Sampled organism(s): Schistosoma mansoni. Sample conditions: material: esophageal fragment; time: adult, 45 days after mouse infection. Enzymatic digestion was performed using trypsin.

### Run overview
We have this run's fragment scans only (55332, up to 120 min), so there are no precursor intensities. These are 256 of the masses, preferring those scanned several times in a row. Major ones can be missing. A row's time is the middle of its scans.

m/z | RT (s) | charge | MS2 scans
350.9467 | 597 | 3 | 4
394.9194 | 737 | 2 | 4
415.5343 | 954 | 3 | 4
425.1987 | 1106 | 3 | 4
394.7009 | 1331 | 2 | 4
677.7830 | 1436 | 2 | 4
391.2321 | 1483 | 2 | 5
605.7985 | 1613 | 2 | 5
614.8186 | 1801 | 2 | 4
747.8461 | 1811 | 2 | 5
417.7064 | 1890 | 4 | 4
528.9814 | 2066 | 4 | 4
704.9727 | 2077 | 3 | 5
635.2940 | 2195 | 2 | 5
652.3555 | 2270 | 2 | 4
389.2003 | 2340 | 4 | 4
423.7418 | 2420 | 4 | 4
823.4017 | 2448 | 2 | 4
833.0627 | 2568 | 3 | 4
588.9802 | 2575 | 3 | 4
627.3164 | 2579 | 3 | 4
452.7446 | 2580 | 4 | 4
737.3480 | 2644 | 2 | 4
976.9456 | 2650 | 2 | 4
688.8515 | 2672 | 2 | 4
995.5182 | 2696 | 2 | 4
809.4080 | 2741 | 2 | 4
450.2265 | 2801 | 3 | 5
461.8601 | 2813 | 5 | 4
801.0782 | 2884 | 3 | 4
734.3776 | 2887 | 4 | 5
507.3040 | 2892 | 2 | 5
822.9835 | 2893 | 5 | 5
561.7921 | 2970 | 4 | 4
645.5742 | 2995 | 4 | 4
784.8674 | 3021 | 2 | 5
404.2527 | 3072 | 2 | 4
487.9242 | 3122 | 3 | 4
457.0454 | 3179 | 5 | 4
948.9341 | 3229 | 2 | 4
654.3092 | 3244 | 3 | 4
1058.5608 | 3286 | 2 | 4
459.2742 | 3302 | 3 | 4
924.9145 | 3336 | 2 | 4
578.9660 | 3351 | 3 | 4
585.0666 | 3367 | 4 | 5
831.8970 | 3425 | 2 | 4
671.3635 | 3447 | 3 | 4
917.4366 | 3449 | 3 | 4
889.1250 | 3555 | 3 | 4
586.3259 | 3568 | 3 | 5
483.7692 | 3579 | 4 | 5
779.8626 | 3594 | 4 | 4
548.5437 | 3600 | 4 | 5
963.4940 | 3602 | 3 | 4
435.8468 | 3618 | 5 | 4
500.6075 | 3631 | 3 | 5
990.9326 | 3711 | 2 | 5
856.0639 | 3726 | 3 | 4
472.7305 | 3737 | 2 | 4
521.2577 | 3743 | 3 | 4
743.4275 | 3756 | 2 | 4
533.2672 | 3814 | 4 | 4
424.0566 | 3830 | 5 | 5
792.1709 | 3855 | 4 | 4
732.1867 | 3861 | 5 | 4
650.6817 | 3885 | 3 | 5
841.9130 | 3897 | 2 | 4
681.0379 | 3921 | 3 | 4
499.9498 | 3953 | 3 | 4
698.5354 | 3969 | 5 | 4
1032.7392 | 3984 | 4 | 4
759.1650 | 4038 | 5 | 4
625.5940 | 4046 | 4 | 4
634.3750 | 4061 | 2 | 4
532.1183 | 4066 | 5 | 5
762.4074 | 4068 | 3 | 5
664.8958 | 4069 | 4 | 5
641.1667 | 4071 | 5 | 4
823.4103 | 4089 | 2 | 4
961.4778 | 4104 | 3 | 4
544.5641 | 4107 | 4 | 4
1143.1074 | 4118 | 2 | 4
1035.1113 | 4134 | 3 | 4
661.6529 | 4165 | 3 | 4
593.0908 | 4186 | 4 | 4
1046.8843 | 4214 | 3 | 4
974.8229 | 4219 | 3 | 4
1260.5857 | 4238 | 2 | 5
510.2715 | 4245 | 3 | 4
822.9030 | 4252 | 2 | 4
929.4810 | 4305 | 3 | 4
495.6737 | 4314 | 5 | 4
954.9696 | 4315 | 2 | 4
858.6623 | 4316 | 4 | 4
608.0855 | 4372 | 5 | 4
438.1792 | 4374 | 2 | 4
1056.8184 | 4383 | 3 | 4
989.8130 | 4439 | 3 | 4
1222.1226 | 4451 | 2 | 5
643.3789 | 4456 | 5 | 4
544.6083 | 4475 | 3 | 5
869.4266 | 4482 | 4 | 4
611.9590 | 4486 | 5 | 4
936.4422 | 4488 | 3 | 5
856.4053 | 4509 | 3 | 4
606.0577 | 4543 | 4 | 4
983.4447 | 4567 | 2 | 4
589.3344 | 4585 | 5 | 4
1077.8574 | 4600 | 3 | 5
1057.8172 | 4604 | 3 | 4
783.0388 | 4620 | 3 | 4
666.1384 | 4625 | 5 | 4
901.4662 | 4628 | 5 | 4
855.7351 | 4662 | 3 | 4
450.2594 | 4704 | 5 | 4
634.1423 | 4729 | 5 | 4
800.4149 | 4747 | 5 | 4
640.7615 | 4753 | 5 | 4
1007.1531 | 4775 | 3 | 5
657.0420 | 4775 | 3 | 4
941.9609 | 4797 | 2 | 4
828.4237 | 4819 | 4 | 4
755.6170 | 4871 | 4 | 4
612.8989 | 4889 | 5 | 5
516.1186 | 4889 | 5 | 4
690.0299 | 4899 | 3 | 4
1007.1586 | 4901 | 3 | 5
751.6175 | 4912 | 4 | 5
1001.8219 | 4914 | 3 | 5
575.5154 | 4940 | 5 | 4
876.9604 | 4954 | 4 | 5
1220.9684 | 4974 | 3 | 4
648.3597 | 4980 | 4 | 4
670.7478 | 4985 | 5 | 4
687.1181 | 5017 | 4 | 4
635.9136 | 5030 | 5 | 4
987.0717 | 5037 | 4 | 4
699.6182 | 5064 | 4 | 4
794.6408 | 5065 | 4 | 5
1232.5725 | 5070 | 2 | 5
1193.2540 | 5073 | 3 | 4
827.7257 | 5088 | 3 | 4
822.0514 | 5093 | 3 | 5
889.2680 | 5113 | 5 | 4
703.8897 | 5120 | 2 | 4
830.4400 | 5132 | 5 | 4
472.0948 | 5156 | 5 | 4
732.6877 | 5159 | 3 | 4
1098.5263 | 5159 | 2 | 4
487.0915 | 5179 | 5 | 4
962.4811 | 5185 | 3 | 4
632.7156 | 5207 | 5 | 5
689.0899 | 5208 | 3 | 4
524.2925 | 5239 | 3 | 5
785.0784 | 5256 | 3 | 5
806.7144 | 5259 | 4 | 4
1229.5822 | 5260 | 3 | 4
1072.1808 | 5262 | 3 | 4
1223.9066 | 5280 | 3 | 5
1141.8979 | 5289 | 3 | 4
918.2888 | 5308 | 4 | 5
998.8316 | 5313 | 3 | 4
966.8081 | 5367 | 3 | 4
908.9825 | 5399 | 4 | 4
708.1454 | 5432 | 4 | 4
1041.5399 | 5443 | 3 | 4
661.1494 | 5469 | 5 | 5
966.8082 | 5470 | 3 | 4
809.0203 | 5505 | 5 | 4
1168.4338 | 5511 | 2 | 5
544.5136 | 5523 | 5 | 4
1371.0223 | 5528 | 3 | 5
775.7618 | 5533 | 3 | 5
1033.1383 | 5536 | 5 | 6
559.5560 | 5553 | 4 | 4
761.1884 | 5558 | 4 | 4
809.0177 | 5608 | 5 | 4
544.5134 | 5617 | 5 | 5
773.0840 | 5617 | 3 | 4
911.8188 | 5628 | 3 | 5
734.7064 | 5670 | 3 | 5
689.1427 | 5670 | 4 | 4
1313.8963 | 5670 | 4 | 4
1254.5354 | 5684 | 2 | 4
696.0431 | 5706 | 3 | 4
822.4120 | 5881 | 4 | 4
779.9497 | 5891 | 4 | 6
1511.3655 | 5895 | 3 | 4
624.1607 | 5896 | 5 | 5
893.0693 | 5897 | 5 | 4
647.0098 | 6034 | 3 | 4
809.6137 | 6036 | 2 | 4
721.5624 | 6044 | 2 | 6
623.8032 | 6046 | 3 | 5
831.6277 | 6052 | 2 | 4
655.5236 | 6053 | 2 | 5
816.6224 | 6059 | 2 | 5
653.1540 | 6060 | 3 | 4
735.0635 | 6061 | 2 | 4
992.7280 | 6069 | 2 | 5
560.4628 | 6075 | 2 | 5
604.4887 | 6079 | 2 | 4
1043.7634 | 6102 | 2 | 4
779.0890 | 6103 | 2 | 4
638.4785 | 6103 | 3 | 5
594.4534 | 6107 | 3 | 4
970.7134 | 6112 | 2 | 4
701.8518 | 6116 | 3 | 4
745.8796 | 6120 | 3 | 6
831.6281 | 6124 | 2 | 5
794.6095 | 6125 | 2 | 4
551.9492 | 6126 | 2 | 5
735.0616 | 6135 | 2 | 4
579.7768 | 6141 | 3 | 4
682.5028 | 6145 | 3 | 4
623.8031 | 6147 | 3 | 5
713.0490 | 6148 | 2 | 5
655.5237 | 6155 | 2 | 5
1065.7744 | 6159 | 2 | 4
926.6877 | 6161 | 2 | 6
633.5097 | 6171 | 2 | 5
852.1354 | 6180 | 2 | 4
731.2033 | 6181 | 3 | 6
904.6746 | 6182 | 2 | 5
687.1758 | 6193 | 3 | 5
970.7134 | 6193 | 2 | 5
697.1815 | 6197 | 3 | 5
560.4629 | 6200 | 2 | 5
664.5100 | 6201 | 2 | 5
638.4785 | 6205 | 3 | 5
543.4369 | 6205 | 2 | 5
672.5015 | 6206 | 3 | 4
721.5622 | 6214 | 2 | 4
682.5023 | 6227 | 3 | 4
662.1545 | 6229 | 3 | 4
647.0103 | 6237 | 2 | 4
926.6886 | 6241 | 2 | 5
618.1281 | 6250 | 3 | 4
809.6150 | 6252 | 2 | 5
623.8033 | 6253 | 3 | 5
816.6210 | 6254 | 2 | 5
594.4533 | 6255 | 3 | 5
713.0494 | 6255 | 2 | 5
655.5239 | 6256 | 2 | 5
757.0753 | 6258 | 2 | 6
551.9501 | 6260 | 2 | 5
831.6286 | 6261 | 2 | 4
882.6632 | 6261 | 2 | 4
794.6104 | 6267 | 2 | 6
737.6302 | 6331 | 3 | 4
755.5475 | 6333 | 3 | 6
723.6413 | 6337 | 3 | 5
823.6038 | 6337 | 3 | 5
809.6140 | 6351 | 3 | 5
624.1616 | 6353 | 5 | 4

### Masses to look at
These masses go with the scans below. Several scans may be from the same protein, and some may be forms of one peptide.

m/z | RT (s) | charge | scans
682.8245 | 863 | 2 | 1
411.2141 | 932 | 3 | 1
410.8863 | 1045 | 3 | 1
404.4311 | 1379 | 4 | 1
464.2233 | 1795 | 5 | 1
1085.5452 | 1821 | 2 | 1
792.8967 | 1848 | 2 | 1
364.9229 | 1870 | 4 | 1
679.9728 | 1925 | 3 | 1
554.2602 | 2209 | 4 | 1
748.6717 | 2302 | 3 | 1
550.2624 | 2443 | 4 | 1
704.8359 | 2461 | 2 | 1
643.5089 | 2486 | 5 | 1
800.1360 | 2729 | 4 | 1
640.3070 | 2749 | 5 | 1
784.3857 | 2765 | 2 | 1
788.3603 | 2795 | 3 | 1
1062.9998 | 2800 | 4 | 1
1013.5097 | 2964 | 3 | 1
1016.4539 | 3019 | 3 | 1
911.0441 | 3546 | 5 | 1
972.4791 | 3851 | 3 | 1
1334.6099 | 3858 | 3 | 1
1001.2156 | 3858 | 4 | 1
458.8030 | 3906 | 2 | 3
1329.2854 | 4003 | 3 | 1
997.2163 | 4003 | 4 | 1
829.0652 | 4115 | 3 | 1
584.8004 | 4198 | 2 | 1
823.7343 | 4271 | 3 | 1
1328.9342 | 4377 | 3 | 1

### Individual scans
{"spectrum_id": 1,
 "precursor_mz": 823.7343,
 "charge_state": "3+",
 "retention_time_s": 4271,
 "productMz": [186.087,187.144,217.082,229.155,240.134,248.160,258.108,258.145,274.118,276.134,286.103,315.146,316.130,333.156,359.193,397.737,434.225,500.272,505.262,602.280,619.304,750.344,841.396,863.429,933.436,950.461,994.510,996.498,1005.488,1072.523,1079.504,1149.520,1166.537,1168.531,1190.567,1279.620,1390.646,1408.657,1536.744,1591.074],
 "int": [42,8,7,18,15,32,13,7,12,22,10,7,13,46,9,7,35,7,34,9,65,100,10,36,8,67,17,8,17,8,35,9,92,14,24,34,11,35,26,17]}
Labelled peaks:
mz,ion
186.087,b2
217.082,internal SE
240.134,internal EK-H2O
248.160,y2
258.108,internal QE
258.145,internal EK
276.134,internal FQ
315.146,b3-H2O
316.130,b3-NH3
333.156,b3
359.193,y3-H2O
434.225,y4
500.272,internal LEKE
505.262,y5
602.280,y6-NH3
619.304,y6
750.344,y7
863.429,y8
933.436,b8
950.461,y9
1079.504,y10
1166.537,y11
1190.567,b10
1279.620,y12
1390.646,y13-H2O
1408.657,y13
1536.744,y14
Match: NAFQETLEKELSESLMNAGETK (0.99)

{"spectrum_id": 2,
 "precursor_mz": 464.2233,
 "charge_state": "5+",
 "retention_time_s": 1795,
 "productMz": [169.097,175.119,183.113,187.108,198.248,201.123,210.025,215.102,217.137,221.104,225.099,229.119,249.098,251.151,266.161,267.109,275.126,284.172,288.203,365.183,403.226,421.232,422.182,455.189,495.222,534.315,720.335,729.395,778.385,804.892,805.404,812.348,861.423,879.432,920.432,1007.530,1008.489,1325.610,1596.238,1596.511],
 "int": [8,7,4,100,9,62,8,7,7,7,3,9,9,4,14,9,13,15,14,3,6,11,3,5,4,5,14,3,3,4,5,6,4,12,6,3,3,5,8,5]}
Labelled peaks:
mz,ion
187.108,a2
215.102,b2
266.161,y2-H2O
284.172,y2
421.232,y3
455.189,internal EHST
495.222,internal DLEH
534.315,y4
778.385,y6
804.892,y13++
861.423,y7-H2O
879.432,y7
1007.530,y8
Match: DVDLEHSTEHFKTEDIHHK (0.90)

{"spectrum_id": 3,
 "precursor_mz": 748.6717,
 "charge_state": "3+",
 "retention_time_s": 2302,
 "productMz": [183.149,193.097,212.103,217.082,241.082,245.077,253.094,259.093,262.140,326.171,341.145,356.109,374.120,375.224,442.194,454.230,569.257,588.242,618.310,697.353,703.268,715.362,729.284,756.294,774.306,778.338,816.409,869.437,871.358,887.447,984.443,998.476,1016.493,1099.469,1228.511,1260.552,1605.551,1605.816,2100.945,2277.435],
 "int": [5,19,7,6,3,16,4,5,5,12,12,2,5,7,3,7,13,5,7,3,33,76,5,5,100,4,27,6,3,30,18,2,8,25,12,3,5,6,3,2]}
Labelled peaks:
mz,ion
193.097,a1
212.103,internal PN
217.082,internal DE-CO
241.082,internal EE-H2O
245.077,internal DE
253.094,internal HD
259.093,internal EE
262.140,y2
326.171,internal PID
341.145,internal PNE
356.109,internal DEE-H2O
374.120,internal DEE
375.224,y3
442.194,internal TPNE
454.230,internal PNEL
569.257,internal PNELD
588.242,b4
618.310,y5
697.353,y6-H2O
703.268,b5
715.362,y6
756.294,b6-H2O
774.306,b6
816.409,y7
869.437,y8-H2O
871.358,b7
887.447,y8
984.443,b8
998.476,y9-H2O
1016.493,y9
1099.469,b9
1228.511,b10
1260.552,y11
Match: [Carbamidomethyl]-YTEHDAPIDEEATPNELDK (0.65); else YTEH[Carbamidomethyl]DAPIDEEATPNELDK (0.05); else something unlisted (0.30)
Same sequence; the site is what is uncertain.

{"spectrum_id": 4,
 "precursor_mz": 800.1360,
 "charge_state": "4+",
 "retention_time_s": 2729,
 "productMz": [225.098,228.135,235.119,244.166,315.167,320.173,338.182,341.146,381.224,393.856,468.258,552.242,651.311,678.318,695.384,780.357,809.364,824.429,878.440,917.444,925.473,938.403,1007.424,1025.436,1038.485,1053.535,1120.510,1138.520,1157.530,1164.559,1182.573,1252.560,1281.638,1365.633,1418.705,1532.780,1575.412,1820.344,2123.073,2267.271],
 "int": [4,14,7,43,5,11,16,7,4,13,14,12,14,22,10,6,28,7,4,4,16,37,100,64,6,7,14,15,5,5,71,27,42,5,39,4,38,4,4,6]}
Labelled peaks:
mz,ion
225.098,internal SH
228.135,internal IN
235.119,internal HP
244.166,y2
315.167,internal SIN
320.173,b3-H2O
338.182,b3
341.146,internal PEN
381.224,y3
468.258,y4
678.318,b6
695.384,y6
809.364,b7
824.429,y7
925.473,y8
938.403,b8
1007.424,b9-H2O
1025.436,b9
1053.535,y9
1120.510,b10-H2O
1138.520,b10
1164.559,y10-H2O
1182.573,y10
1252.560,b11
1281.638,y11
1365.633,b12
1418.705,y12
Match: ISHPENMESINLGDEIHVEQTENISHPK (0.99)

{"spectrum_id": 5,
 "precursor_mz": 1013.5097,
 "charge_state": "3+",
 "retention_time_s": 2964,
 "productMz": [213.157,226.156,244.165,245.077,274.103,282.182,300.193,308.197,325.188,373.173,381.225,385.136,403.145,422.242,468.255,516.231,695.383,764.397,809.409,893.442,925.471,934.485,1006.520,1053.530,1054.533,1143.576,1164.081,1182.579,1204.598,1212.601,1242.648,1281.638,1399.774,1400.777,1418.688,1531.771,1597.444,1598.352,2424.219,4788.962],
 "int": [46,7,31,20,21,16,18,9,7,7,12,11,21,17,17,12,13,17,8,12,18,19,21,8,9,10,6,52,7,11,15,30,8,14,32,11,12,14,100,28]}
Labelled peaks:
mz,ion
213.157,b2
226.156,y2-H2O
244.165,y2
245.077,internal DE
274.103,internal SAD
282.182,b3-H2O
300.193,b3
308.197,internal PPI
325.188,internal PIN
373.173,internal VSAD
381.225,y3
403.145,internal SADE
422.242,internal PPIN
468.255,y4
695.383,y6
809.409,b8
925.471,y8
1053.530,y9
1054.533,y9 iso1
1164.081,y20++
1182.579,y10
1212.601,y21++
1281.638,y11
1418.688,y12
1531.771,y13
2424.219,y21
Match: IVSADEPPINLNDEIHVEQTENISHPK (0.99)

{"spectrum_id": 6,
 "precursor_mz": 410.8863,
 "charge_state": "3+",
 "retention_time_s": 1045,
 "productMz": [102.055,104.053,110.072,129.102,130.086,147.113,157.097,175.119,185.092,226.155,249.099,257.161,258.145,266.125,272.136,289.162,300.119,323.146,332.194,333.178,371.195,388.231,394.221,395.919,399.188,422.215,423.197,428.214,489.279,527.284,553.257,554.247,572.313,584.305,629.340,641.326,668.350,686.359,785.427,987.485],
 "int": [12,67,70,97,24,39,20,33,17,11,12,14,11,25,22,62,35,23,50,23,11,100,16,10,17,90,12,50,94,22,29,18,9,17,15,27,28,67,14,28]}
Labelled peaks:
mz,ion
157.097,b3++
175.119,y1
185.092,internal PS
226.155,b2
272.136,y2-NH3
289.162,y2
300.119,internal PSD
388.231,y3
399.188,internal PSDV
422.215,b9++
428.214,b4
489.279,y4
527.284,b5
572.313,y5-H2O
584.305,b6
629.340,y6-H2O
641.326,b7
686.359,y7-H2O
785.427,y8-H2O
987.485,y10-H2O
Match: KPSDVGGTTVNR (0.99)

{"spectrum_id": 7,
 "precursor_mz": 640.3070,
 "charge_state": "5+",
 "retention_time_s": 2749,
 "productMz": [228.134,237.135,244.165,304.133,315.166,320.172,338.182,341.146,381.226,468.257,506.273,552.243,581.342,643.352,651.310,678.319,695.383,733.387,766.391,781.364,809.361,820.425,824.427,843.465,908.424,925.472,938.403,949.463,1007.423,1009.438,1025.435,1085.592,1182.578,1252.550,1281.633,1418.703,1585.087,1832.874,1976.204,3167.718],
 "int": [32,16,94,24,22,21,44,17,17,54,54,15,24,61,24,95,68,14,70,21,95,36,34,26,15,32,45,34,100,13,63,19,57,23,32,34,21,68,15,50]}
Same neutral mass as scan 4, at another charge and at about the same time. Shared peaks include scan 4's y3, y4, y6, y7, y8, y10, y11 and y12.
Labelled peaks:
mz,ion
228.134,internal IN
237.135,internal HV
244.165,y2
315.166,internal SIN
320.172,b3-H2O
338.182,b3
341.146,internal PEN
381.226,y3
468.257,y4
581.342,y5
678.319,b6
695.383,y6
766.391,y13++
781.364,a7
809.361,b7
824.427,y7
908.424,y16-NH3++
925.472,y8
938.403,b8
1007.423,b9-H2O
1025.435,b9
1182.578,y10
1252.550,b11
1281.633,y11
1418.703,y12
1832.874,y16
Match: ISHPENMESINLGDEIHVEQTENISHPK (0.99)

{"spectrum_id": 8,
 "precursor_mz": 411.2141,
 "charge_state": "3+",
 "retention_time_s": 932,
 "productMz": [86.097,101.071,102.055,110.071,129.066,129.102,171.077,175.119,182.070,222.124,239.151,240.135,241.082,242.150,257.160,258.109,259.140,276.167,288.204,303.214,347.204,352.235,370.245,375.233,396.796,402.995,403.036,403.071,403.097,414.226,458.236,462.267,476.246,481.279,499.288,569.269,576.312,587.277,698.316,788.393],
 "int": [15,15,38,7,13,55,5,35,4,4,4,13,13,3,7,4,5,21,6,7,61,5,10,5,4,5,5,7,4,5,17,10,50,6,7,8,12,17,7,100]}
Labelled peaks:
mz,ion
86.097,immonium L/I
101.071,immonium Q
102.055,immonium E
175.119,y1
239.151,b2-H2O
240.135,b2-NH3
242.150,internal QI
257.160,b2
258.109,internal EQ
259.140,y2-NH3
276.167,y2
347.204,y3
352.235,b3-H2O
370.245,b3
458.236,y4-H2O
476.246,y4
481.279,b4-H2O
499.288,b4
587.277,y5-NH3
Match: KQIEEQEATR (0.99)

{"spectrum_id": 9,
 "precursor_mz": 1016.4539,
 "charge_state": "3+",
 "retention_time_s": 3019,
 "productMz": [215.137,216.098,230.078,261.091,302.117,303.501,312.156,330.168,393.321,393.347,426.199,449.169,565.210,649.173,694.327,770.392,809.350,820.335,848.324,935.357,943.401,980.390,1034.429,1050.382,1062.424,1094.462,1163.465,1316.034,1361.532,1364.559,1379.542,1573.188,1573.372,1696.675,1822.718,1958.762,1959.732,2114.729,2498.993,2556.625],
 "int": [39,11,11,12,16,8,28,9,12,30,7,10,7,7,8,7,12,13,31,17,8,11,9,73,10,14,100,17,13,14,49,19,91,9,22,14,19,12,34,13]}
Labelled peaks:
mz,ion
215.137,internal LT
216.098,internal NT
230.078,internal ND
261.091,internal ME
302.117,b3-H2O
312.156,internal LSE-H2O
330.168,internal LSE
449.169,b4
848.324,b7
935.357,b8
980.390,b17++
1050.382,b9
1163.465,b10
1316.034,b23++
1361.532,b12-H2O
1379.542,b12
1822.718,b16
2498.993,b22-NH3
Match: TSMEFDHSDLSESNNQHLNNTNDLTIA (0.90)

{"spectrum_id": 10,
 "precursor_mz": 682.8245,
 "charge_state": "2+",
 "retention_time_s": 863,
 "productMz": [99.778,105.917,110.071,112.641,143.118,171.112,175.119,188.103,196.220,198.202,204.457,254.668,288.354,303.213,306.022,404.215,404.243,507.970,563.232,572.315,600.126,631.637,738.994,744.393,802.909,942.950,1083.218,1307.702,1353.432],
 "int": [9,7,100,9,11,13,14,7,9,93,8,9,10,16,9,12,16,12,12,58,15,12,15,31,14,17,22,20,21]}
Labelled peaks:
mz,ion
143.118,a2
171.112,b2
175.119,y1
303.213,y2
Match: GLSSASNNSEDKR (0.90)

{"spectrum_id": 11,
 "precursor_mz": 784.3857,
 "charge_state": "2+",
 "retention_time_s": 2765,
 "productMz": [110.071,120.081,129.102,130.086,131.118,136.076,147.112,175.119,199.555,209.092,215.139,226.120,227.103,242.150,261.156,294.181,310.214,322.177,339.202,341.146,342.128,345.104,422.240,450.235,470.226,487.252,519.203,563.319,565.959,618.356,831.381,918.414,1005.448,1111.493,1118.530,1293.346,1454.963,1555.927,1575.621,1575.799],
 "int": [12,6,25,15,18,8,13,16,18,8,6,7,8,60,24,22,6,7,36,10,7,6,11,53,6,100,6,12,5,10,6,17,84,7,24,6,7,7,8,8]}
Labelled peaks:
mz,ion
129.102,y1-H2O
130.086,y1-NH3
147.112,y1
209.092,b2
227.103,internal EP
242.150,internal IQ
261.156,y2
294.181,a3
322.177,b3
339.202,internal PIQ
341.146,internal NEP
422.240,a4
450.235,b4
470.226,y4-NH3
487.252,y4
563.319,b5
831.381,y7
918.414,y8
1005.448,y9
1118.530,y10
Match: [Gln->pyro-Glu]-QPIQISSTNEPENK (0.99)

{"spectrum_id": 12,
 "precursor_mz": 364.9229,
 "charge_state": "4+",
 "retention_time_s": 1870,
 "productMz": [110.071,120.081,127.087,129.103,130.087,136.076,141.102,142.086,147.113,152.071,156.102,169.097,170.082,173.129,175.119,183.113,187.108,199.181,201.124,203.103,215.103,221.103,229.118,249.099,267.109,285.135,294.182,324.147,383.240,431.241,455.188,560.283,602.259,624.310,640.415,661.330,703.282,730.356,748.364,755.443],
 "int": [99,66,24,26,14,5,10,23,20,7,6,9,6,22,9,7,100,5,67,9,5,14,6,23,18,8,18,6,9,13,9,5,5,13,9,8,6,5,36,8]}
Labelled peaks:
mz,ion
110.071,immonium H
120.081,immonium F
129.103,y1-H2O
130.087,y1-NH3
147.113,y1
187.108,a2
201.124,internal DL-CO
215.103,b2
229.118,internal DL
249.099,internal EH-H2O
267.109,internal EH
285.135,internal HF
294.182,y2
431.241,y3
455.188,internal EHST
560.283,y4
661.330,y5
730.356,y6-H2O
748.364,y6
Match: DVDLEHSTEHFK (0.99)

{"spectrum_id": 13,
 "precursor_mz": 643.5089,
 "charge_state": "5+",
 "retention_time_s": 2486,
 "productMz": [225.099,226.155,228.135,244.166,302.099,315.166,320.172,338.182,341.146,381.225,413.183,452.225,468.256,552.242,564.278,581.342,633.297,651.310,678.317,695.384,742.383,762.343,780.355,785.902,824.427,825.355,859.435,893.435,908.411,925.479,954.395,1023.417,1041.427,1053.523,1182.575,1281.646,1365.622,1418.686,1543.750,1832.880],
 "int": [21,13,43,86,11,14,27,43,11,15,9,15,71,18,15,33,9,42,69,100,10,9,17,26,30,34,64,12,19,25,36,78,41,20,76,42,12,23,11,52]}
Against scan 4, the neutral mass is about 15.99 Da heavier. Shared peaks include scan 4's y3, y4, y6, y7, y8, y9, y10 and y11. Shifted by that mass: scan 4's b7 to 825.355, b8 to 954.395, b9 to 1041.427.
Labelled peaks:
mz,ion
225.099,internal SH
226.155,y2-H2O
228.135,internal IN
244.166,y2
302.099,internal GDE
315.166,internal SIN
320.172,b3-H2O
338.182,b3
341.146,internal PEN
381.225,y3
413.183,b7++
452.225,internal NISH
468.256,y4
564.278,b5
581.342,y5
678.317,b6
695.384,y6
824.427,y7
825.355,b7
925.479,y8
954.395,b8
1023.417,b9-H2O
1041.427,b9
1053.523,y9
1182.575,y10
1281.646,y11
1832.880,y16
Match: ISHPENM[Oxidation]ESINLGDEIHVEQTENISHPK (0.99)

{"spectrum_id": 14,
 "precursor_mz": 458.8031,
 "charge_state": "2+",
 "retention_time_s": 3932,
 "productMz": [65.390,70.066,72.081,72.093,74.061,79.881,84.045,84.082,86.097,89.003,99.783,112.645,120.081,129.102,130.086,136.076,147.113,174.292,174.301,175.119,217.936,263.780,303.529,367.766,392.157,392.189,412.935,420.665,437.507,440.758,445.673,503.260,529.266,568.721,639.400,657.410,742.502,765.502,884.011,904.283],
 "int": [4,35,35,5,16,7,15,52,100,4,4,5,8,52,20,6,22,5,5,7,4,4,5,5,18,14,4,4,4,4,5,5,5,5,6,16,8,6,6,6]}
Labelled peaks: -
Match: unidentified

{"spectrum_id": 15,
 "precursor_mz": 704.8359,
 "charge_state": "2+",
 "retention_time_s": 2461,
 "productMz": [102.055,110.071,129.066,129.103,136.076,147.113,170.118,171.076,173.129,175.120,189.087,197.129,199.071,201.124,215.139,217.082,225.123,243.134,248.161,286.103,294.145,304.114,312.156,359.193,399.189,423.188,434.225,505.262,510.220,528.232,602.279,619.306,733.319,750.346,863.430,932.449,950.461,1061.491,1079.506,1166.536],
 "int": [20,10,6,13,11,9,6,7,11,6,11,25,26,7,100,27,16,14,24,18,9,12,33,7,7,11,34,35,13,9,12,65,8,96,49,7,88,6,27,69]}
Relative to scan 1, this peptide measures about 1060.52 Da lighter. The peaks in common include that scan's y4, y5, y6, y7, y8, y9, y10 and y11.
Labelled peaks:
mz,ion
102.055,a1
129.066,internal AG
129.103,y1-H2O
147.113,y1
173.129,internal LS-CO
189.087,internal SE-CO
199.071,internal SE-H2O
201.124,internal LS
215.139,a2
217.082,internal SE
225.123,b2-H2O
243.134,b2
248.161,y2
286.103,internal SES-H2O
304.114,internal SES
312.156,b3-H2O
359.193,y3-H2O
434.225,y4
505.262,y5
528.232,b5-H2O
602.279,y6-NH3
619.306,y6
733.319,y7-NH3
750.346,y7
863.430,y8
932.449,y9-H2O
950.461,y9
1061.491,y10-H2O
1079.506,y10
1166.536,y11
Match: ELSESLMNAGETK (0.99)

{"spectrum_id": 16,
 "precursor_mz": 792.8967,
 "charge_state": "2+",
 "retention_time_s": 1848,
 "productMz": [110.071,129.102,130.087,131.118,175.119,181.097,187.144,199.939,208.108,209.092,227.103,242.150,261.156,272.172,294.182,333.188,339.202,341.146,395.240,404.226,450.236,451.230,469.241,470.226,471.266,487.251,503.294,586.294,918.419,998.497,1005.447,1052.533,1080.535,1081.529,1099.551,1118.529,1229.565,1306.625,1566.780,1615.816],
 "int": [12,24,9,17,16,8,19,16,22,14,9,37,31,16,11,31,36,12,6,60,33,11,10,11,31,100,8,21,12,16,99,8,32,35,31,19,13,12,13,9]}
Against scan 11, this peptide measures about 17.02 Da heavier. The peaks in common include that scan's y2, y4, y8, y9 and y10. Shifted by that mass: scan 11's b3 to 339.202.
Labelled peaks:
mz,ion
129.102,y1-H2O
130.087,y1-NH3
208.108,b2-H2O
209.092,b2-NH3
227.103,internal EP
242.150,internal IQ
261.156,y2
339.202,b3
341.146,internal NEP
450.236,b4-NH3
469.241,y4-H2O
470.226,y4-NH3
487.251,y4
918.419,y8
1005.447,y9
1080.535,b10-H2O
1081.529,b10-H2O iso1
1118.529,y10
1229.565,y11-NH3
1306.625,b12-H2O
Match: QPIQISSTNEPENK (0.90)

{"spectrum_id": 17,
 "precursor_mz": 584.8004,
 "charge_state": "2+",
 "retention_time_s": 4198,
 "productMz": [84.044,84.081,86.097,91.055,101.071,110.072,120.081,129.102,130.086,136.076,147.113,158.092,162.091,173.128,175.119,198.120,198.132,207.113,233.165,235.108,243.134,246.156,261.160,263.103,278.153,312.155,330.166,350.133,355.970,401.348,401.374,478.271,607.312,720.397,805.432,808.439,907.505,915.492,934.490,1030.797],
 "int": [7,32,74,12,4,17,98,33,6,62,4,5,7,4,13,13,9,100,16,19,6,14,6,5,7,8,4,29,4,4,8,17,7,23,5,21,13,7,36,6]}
Labelled peaks:
mz,ion
84.044,immonium E-H2O
84.081,immonium K-NH3
86.097,immonium L/I
120.081,immonium F
129.102,y1-H2O
130.086,y1-NH3
147.113,y1
207.113,a2
235.108,b2
243.134,internal LE
263.103,internal FD
278.153,y2
312.155,internal LES-H2O
330.166,internal LES
350.133,b3
478.271,y4
607.312,y5
720.397,y6
934.490,y8
Match: SFDVLESLMK (0.99)

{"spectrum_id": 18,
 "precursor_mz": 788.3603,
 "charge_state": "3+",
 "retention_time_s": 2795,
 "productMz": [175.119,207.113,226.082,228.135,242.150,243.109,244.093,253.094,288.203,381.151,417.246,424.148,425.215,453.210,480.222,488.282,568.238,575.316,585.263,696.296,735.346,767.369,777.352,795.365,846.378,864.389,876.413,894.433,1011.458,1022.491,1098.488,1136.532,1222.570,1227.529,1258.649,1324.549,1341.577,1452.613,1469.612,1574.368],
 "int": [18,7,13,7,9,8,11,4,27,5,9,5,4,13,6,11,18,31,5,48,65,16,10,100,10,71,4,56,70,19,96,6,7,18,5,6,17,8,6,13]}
Labelled peaks:
mz,ion
175.119,y1
228.135,internal QV
243.109,internal QN
244.093,internal DQ
253.094,internal HD
288.203,y2
381.151,internal HDQ
417.246,y3
425.215,a4
453.210,b4
480.222,internal HDQV
488.282,y4
568.238,b5
575.316,y5
696.296,b6
735.346,y6
767.369,a7
777.352,b7-H2O
795.365,b7
846.378,y7-H2O
864.389,y7
894.433,b8
1011.458,y8
1022.491,b9
1098.488,y9
1136.532,b10
1227.529,y10
1324.549,y11-NH3
1341.577,y11
1452.613,y12-NH3
Match: DSIHDQVVQNESFEC[Carbamidomethyl]SAELR (0.99)

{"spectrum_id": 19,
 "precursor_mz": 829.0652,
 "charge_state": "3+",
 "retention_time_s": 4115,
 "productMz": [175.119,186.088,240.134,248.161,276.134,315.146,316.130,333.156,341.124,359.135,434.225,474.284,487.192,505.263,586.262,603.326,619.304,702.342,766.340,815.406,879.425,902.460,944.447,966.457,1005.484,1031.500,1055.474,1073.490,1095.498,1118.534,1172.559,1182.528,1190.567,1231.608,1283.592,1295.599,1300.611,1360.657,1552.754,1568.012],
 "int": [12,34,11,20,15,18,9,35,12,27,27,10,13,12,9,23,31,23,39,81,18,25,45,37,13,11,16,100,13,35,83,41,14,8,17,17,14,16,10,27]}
Compared with scan 1, this peptide measures about 15.99 Da heavier. Shared peaks include that scan's b2, b3, b10, y2, y4, y5 and y6. Moved by the same mass: that scan's y7 to 766.340, y8 to 879.425, y9 to 966.457, y10 to 1095.498, y11 to 1182.528.
Labelled peaks:
mz,ion
186.088,b2
248.161,y2
276.134,internal FQ
315.146,b3-H2O
316.130,b3-NH3
333.156,b3
434.225,y4
505.263,y5
619.304,y6
702.342,y7-CH4SO
766.340,y7
879.425,y8
902.460,y9-CH4SO
966.457,y9
1031.500,y10-CH4SO
1095.498,y10
1118.534,y11-CH4SO
1172.559,b10-H2O
1182.528,y11
1190.567,b10
1360.657,y13-CH4SO
1552.754,y14
Match: NAFQETLEKELSESLM[Oxidation]NAGETK (0.99)
Likely interfering peptide: DGWQVEEPDEWLR [z=2] - y1 175.119, b3 359.135, y3 474.284, b4 487.192, b5 586.262, y4 603.326, y6 815.406, y7 944.447, y8 1073.490, y10 1300.611

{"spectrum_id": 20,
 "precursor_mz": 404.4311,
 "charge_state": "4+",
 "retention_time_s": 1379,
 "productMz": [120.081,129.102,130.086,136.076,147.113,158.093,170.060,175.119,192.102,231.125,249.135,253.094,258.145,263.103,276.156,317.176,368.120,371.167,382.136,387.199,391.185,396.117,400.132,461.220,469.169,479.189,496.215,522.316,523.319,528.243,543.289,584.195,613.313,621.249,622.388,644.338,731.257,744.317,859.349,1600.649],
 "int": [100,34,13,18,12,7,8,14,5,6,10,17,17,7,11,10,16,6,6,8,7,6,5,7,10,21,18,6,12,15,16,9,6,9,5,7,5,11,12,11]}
Labelled peaks:
mz,ion
120.081,immonium F
129.102,y1-H2O
130.086,y1-NH3
147.113,y1
249.135,b2-NH3
253.094,internal HD
258.145,y2-H2O
263.103,internal FD
276.156,y2
368.120,internal HDD
382.136,internal EHD
391.185,y3
469.169,internal DSEH
479.189,b4-NH3
496.215,b4
528.243,y4
744.317,y6
859.349,y7
Match: KHDDIFDSEHDEK (0.99)

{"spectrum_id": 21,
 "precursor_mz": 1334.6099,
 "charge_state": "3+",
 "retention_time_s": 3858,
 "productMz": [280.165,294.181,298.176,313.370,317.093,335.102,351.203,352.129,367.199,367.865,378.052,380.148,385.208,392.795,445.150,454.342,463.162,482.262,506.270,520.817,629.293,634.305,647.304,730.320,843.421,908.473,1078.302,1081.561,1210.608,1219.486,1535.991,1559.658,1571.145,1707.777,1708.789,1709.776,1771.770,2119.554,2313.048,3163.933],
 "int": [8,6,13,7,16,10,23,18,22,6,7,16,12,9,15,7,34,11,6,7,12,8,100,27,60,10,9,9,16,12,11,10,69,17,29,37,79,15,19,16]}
Labelled peaks:
mz,ion
280.165,internal PSL-H2O
294.181,internal PVP
298.176,internal PSL
317.093,b3-H2O
335.102,b3
385.208,internal PSLS
445.150,b4-H2O
463.162,b4
482.262,internal PSLSP
634.305,y5
647.304,internal PGLTYD
730.320,b7
1219.486,y10
1707.777,y15-CH4SO
1708.789,y15-CH4SO iso1
1771.770,y15
2313.048,y20
Match: C[Carbamidomethyl]SSQPGLTYDPVPSLSPITTEPINLDDDM[Oxidation]HAEQTEK (0.60); else something unlisted (0.40)

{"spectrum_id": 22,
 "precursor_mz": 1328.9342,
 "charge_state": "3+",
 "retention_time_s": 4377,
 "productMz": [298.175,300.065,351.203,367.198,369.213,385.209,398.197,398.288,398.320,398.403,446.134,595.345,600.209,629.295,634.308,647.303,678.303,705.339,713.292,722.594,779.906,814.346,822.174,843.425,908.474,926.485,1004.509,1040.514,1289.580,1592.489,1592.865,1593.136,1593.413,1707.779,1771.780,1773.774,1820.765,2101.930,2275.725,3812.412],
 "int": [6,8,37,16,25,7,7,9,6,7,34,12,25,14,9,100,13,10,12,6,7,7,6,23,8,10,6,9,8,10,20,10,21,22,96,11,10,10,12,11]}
Labelled peaks:
mz,ion
298.175,internal PSL
300.065,b3-H2O
369.213,internal PGLT
385.209,internal PSLS
446.134,b4
595.345,internal PSLSPI
600.209,b6
634.308,y5
647.303,internal PGLTYD
705.339,y6
713.292,b7
814.346,b8
1707.779,y15-CH4SO
1771.780,y15
Match: C[Pyro-carbamidomethyl]SSQPGLTYDPVPSLSPITTEPINLDDDM[Oxidation]HAEQTEK (0.30); else C[Pyro-carbamidomethyl]SSQPGLTYDPVPSLSPITTEP[Oxidation]INLDDDMHAEQTEK (0.05); else something unlisted (0.65)
Same sequence; the site is what is uncertain.

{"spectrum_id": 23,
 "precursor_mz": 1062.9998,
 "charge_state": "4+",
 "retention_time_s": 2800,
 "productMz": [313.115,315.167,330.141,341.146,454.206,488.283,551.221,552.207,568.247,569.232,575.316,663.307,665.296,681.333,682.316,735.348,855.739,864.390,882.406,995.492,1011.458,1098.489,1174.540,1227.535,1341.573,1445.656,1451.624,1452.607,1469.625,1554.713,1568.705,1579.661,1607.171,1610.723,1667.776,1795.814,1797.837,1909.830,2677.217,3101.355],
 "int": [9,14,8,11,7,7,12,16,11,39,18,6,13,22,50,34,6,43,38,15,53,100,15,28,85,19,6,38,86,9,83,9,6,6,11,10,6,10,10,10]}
Against scan 18, this peptide measures about 1885.91 Da heavier. The peaks in common include that scan's y4, y5, y6, y7, y8, y9, y10 and y11.
Labelled peaks:
mz,ion
315.167,internal NIS
330.141,internal TNN
341.146,b3-NH3
454.206,b4-H2O
488.283,y4
568.247,b5-H2O
569.232,b5-NH3
575.316,y5
681.333,b6-H2O
682.316,b6-NH3
735.348,y6
864.390,y7
882.406,b8-H2O
995.492,b9-H2O
1011.458,y8
1098.489,y9
1227.535,y10
1341.573,y11
1451.624,y12-H2O
1452.607,y12-NH3
1469.625,y12
1554.713,y28++
1568.705,y13
1667.776,y14
2677.217,y23
Match: QQTNNISNIQSSGTVGEKDSIHDQVVQNESFEC[Carbamidomethyl]SAELR (0.90)

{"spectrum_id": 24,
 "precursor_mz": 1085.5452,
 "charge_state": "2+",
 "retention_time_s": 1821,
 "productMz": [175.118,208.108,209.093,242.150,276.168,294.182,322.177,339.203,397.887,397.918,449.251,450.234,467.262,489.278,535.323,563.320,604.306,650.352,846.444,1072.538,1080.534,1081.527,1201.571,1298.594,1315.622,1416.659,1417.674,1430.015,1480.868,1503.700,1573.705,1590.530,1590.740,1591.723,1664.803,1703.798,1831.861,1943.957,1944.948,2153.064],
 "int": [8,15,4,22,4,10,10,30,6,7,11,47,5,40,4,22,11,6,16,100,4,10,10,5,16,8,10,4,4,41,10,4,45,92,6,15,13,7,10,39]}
Compared with scan 16, this peptide measures about 585.30 Da heavier. Shared peaks include that scan's b3. Shifted by that mass: that scan's y2 to 846.444 (y7 here), y4 to 1072.538 (y9 here), y8 to 1503.700 (y13 here), y9 to 1590.740 (y14 here), y10 to 1703.798 (y15 here).
Labelled peaks:
mz,ion
175.118,y1
208.108,b2-H2O
209.093,b2-NH3
242.150,internal IQ
276.168,y2
322.177,b3-NH3
339.203,b3
449.251,b4-H2O
450.234,b4-NH3
467.262,b4
489.278,y4
563.320,b5-NH3
604.306,y5
650.352,b6-NH3
846.444,y7
1072.538,y9
1080.534,b10-H2O
1081.527,b10-NH3
1201.571,y10
1298.594,y11-NH3
1315.622,y11
1416.659,y12
1417.674,y12 iso1
1503.700,y13
1573.705,y14-NH3
1590.740,y14
1664.803,b15-NH3
1703.798,y15
1831.861,y16
1944.948,y17
Match: QPIQISSTNEPENKDNVTR (0.99)

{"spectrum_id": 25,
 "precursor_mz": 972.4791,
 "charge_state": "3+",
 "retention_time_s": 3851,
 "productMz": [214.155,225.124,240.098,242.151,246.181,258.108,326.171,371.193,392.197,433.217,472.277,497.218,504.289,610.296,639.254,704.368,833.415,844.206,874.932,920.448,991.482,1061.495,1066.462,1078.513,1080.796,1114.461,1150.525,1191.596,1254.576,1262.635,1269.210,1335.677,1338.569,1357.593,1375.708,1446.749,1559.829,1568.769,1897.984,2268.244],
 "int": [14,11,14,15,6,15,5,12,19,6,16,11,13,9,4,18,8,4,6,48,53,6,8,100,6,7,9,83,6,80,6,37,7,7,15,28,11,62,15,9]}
Labelled peaks:
mz,ion
214.155,a2
225.124,b2-NH3
240.098,internal EQ-H2O
242.151,b2
258.108,internal EQ
371.193,b3
504.289,y4
704.368,y6
833.415,y7
920.448,y8
991.482,y9
1061.495,y10-NH3
1078.513,y10
1114.461,b9
1191.596,y11
1262.635,y12
1338.569,b11-H2O
1375.708,y13
1446.749,y14
1559.829,y15
Match: QLEQQENEDLELALALSASEAESNKR (0.99)

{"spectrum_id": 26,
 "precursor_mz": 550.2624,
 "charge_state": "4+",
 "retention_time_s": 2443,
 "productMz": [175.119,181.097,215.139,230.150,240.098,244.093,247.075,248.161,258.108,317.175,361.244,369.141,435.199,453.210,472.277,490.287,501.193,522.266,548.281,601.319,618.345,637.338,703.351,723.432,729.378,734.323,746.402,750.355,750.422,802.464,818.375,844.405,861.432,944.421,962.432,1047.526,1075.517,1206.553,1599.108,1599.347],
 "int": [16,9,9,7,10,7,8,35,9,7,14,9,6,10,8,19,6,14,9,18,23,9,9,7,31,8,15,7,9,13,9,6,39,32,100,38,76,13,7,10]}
Labelled peaks:
mz,ion
215.139,internal IT
230.150,y2-H2O
240.098,internal QE-H2O
244.093,internal DQ
247.075,internal MD
248.161,y2
258.108,internal QE
361.244,y3
435.199,b4-H2O
453.210,b4
472.277,y4-H2O
490.287,y4
501.193,internal DQQE
548.281,b5-H2O
601.319,y5-NH3
618.345,y5
703.351,b6
729.378,y6-NH3
746.402,y6
818.375,b7
844.405,y7-NH3
861.432,y7
944.421,b9-H2O
962.432,b9
1047.526,a10
1075.517,b10
1206.553,b11
Match: LDHSIHDSGLMMDQQEITK (0.99)

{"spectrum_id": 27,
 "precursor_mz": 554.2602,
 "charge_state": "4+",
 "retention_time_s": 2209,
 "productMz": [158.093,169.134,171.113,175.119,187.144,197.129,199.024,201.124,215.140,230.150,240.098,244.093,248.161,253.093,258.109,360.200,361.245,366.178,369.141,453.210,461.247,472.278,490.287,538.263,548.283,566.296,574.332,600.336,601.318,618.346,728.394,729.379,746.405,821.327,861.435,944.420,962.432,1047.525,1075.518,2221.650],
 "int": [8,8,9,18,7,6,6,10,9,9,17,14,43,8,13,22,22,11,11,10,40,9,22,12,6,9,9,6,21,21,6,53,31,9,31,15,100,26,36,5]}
Compared with scan 26, the neutral mass is about 15.99 Da heavier. The peaks in common include that scan's b9, b10, y2, y3, y4, y5, y6 and y7.
Labelled peaks:
mz,ion
171.113,internal GL
187.144,internal IT-CO
197.129,internal IT-H2O
201.124,a2
215.140,internal IT
230.150,y2-H2O
240.098,internal QE-H2O
244.093,internal DQ
248.161,y2
253.093,internal DH
258.109,internal QE
361.245,y3
366.178,b3
453.210,b4
472.278,y4-H2O
490.287,y4
538.263,b10++
548.283,b5-H2O
566.296,b5
600.336,y5-H2O
601.318,y5-NH3
618.346,y5
728.394,y6-H2O
729.379,y6-NH3
746.405,y6
861.435,y7
944.420,b9-H2O
962.432,b9
1047.525,a10
1075.518,b10
Match: LDHSIHDSGLMM[Oxidation]DQQEITK (0.50); else LDHSIHDSGLM[Oxidation]MDQQEITK (0.45)
Same sequence; the site is what is uncertain.

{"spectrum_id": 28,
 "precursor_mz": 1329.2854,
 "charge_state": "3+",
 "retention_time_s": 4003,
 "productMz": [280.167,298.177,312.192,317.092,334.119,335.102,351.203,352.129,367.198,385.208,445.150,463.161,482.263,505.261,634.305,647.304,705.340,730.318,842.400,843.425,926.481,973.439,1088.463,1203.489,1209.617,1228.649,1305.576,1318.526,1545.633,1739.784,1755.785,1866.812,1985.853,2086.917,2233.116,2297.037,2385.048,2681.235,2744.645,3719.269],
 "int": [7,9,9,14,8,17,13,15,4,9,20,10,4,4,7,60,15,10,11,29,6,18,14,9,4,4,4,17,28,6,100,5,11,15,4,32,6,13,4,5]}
Labelled peaks:
mz,ion
280.167,internal PSL-H2O
298.177,internal PSL
312.192,internal PIT
317.092,b3-H2O
335.102,b3
385.208,internal PSLS
445.150,b4-H2O
463.161,b4
482.263,internal PSLSP
505.261,y4
634.305,y5
647.304,internal PGLTYD
705.340,y6
730.318,b7
842.400,y7
973.439,y8
1088.463,y9
1203.489,y10
1305.576,b12
1318.526,y11
1545.633,y13
1755.785,y15
1866.812,y16-H2O
1985.853,y17
2086.917,y18
2297.037,y20
2681.235,y24
Match: C[Carbamidomethyl]SSQPGLTYDPVPSLSPITTEPINLDDDMHAEQTEK (0.90)

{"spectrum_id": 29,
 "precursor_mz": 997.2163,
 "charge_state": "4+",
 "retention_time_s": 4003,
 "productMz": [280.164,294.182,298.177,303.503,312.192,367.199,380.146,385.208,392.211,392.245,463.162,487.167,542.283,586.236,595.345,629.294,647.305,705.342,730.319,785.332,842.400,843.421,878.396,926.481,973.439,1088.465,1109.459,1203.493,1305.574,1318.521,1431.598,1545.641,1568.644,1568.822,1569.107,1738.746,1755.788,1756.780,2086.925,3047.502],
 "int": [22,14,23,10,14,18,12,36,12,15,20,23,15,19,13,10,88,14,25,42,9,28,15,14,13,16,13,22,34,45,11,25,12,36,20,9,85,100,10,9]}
Same neutral mass as scan 28, at another charge and at about the same time. Shared peaks include scan 28's y7, y8, y9, y10, y11, y13, y15 and y18.
Labelled peaks:
mz,ion
280.164,internal PSL-H2O
294.182,internal PVP
298.177,internal PSL
312.192,internal PIT
380.146,internal TYD
385.208,internal PSLS
463.162,b4
542.283,internal PITTE
595.345,internal PSLSPI
647.305,internal PGLTYD
705.342,y6
730.319,b7
842.400,y7
878.396,y15++
973.439,y8
1088.465,y9
1109.459,b10
1203.493,y10
1305.574,b12
1318.521,y11
1431.598,y12
1545.641,y13
1738.746,y15-NH3
1755.788,y15
1756.780,y15 iso1
2086.925,y18
Match: C[Carbamidomethyl]SSQPGLTYDPVPSLSPITTEPINLDDDMHAEQTEK (0.90)

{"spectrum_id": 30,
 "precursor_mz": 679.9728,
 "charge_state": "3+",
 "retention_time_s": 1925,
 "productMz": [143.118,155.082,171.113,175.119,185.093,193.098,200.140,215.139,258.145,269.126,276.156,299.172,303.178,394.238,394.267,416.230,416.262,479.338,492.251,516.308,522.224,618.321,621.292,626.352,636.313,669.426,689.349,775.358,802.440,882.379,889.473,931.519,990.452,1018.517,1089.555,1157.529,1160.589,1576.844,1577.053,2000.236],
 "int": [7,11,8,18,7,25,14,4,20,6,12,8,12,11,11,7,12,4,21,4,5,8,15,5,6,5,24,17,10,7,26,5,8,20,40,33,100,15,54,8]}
Labelled peaks:
mz,ion
193.098,a2
258.145,y2-H2O
269.126,internal PGN
276.156,y2
522.224,y4
621.292,y5
636.313,internal PSSQHV
775.358,y13++
1157.529,y10
Match: GYPGNQTYPSSQHVMDEK (0.90)

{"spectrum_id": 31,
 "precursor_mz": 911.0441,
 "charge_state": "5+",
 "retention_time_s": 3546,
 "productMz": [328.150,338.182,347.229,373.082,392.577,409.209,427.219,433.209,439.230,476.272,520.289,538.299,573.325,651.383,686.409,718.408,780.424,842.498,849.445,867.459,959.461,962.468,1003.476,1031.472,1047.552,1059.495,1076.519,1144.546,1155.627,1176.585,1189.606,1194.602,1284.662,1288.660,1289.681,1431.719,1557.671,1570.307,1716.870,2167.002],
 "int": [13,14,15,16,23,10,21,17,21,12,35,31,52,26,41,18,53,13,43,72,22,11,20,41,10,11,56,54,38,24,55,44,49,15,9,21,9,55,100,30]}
Labelled peaks:
mz,ion
328.150,internal PTE
338.182,b3
347.229,y3
427.219,internal LESP
439.230,b4
476.272,y4
520.289,b5-H2O
538.299,b5
651.383,b6
718.408,y6
780.424,b7
849.445,b8-H2O
867.459,b8
1047.552,b10-H2O
1059.495,y9-NH3
1076.519,y9
1176.585,b11-H2O
1189.606,y10
1194.602,b11
Match: SIHTVLESPTEPVTEYNFSSNESHFTSELVLNEDNKEVTK (0.90)

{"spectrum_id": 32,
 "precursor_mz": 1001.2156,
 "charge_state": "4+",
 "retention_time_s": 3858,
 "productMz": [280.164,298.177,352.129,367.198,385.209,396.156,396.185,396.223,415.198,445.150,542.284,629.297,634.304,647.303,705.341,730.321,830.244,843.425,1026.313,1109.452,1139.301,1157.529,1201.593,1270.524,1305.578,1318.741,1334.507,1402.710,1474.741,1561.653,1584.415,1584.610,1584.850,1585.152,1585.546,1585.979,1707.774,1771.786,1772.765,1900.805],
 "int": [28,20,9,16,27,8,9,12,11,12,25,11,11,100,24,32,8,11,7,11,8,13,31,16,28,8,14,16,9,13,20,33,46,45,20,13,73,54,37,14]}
Against scan 29, the neutral mass is about 16.00 Da heavier. Shared peaks include that scan's b7, b10, b12 and y6. Moved by the same mass: that scan's y11 to 1334.507, y13 to 1561.653, y15 to 1771.786.
Labelled peaks:
mz,ion
280.164,internal PSL-H2O
298.177,internal PSL
385.209,internal PSLS
396.223,internal QPGL
445.150,b4-H2O
542.284,internal PITTE
634.304,y5
647.303,internal PGLTYD
705.341,y6
730.321,b7
1109.452,b10
1270.524,y11-CH4SO
1305.578,b12
1334.507,y11
1561.653,y13
1707.774,y15-CH4SO
1771.786,y15
1900.805,y16
Match: C[Carbamidomethyl]SSQPGLTYDPVPSLSPITTEPINLDDDM[Oxidation]HAEQTEK (0.90)

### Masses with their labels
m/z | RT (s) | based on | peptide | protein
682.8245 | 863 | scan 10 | GLSSASNNSEDKR | Hepatocyte growth factor-regulated tyrosine kinase substrate (A0A3Q0KJA8)
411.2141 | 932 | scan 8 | KQIEEQEATR | Hepatocyte growth factor-regulated tyrosine kinase substrate (A0A3Q0KJA8)
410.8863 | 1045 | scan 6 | KPSDVGGTTVNR | Protein transport protein sec16 (A0A5K4FBX4)
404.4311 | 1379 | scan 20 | KHDDIFDSEHDEK | Protein transport protein sec16 (A0A5K4FBX4)
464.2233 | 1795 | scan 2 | DVDLEHSTEHFKTEDIHHK | Protein transport protein sec16 (A0A5K4FBX4)
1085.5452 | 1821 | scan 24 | QPIQISSTNEPENKDNVTR | Protein transport protein sec16 (A0A5K4FBX4)
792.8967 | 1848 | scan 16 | QPIQISSTNEPENK | Protein transport protein sec16 (A0A5K4FBX4)
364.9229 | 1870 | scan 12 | DVDLEHSTEHFK | Protein transport protein sec16 (A0A5K4FBX4)
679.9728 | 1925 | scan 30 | GYPGNQTYPSSQHVMDEK | Hepatocyte growth factor-regulated tyrosine kinase substrate (A0A3Q0KJA8)
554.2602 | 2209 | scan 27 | LDHSIHDSGLMM[Oxidation]DQQEITK (site uncertain) | Protein transport protein sec16 (A0A5K4FBX4)
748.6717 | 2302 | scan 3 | [Carbamidomethyl]-YTEHDAPIDEEATPNELDK (uncertain) | Protein transport protein sec16 (A0A5K4FBX4), if the peptide is right
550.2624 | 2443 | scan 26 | LDHSIHDSGLMMDQQEITK | Protein transport protein sec16 (A0A5K4FBX4)
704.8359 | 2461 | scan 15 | ELSESLMNAGETK | Protein transport protein sec16 (A0A5K4FBX4)
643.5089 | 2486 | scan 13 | ISHPENM[Oxidation]ESINLGDEIHVEQTENISHPK | Protein transport protein sec16 (A0A5K4FBX4)
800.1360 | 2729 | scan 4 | ISHPENMESINLGDEIHVEQTENISHPK | Protein transport protein sec16 (A0A5K4FBX4)
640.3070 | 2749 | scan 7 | ISHPENMESINLGDEIHVEQTENISHPK | Protein transport protein sec16 (A0A5K4FBX4)
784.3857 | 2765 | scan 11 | [Gln->pyro-Glu]-QPIQISSTNEPENK | Protein transport protein sec16 (A0A5K4FBX4)
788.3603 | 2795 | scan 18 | DSIHDQVVQNESFEC[Carbamidomethyl]SAELR | Protein transport protein sec16 (A0A5K4FBX4)
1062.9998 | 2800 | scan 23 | QQTNNISNIQSSGTVGEKDSIHDQVVQNESFEC[Carbamidomethyl]SAELR | Protein transport protein sec16 (A0A5K4FBX4)
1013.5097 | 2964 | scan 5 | IVSADEPPINLNDEIHVEQTENISHPK | Protein transport protein sec16 (A0A5K4FBX4)
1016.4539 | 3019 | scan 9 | TSMEFDHSDLSESNNQHLNNTNDLTIA | Protein transport protein sec16 (A0A5K4FBX4)
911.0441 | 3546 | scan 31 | SIHTVLESPTEPVTEYNFSSNESHFTSELVLNEDNKEVTK | Protein transport protein sec16 (A0A5K4FBX4)
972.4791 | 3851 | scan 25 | QLEQQENEDLELALALSASEAESNKR | Hepatocyte growth factor-regulated tyrosine kinase substrate (A0A3Q0KJA8)
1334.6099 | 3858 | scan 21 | C[Carbamidomethyl]SSQPGLTYDPVPSLSPITTEPINLDDDM[Oxidation]HAEQTEK (uncertain) | Protein transport protein sec16 (A0A5K4FBX4), if the peptide is right
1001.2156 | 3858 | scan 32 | C[Carbamidomethyl]SSQPGLTYDPVPSLSPITTEPINLDDDM[Oxidation]HAEQTEK | Protein transport protein sec16 (A0A5K4FBX4)
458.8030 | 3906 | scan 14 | unlabelled | -
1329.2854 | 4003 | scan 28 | C[Carbamidomethyl]SSQPGLTYDPVPSLSPITTEPINLDDDMHAEQTEK | Protein transport protein sec16 (A0A5K4FBX4)
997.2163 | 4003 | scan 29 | C[Carbamidomethyl]SSQPGLTYDPVPSLSPITTEPINLDDDMHAEQTEK | Protein transport protein sec16 (A0A5K4FBX4)
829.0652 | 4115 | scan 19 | NAFQETLEKELSESLM[Oxidation]NAGETK | Protein transport protein sec16 (A0A5K4FBX4)
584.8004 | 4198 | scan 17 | SFDVLESLMK | Hepatocyte growth factor-regulated tyrosine kinase substrate (A0A3Q0KJA8)
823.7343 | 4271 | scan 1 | NAFQETLEKELSESLMNAGETK | Protein transport protein sec16 (A0A5K4FBX4)
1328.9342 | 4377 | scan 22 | C[Pyro-carbamidomethyl]SSQPGLTYDPVPSLSPITTEPINLDDDM[Oxidation]HAEQTEK (only a guess) | Protein transport protein sec16 (A0A5K4FBX4), if the peptide is right

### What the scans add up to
- Scans 1, 2, 4, 5, 6, 7, 9, 11, 12, 13, 15, 16, 18, 19, 20, 23, 24, 26, 27, 28, 29, 31 and 32: 16 peptides of Protein transport protein sec16 (A0A5K4FBX4). These scans cover residues 37-48, 69-81, 128-146, 206-224, 350-387, 431-479, 499-562, 1049-1107 and 1255-1281 of its 1281 residues. Scans 3, 21 and 22 may belong here too.
- Scans 8, 10, 17, 25 and 30: 5 peptides of Hepatocyte growth factor-regulated tyrosine kinase substrate (A0A3Q0KJA8). These scans cover residues 65-74, 221-233, 248-273, 501-510 and 688-705 of its 738 residues.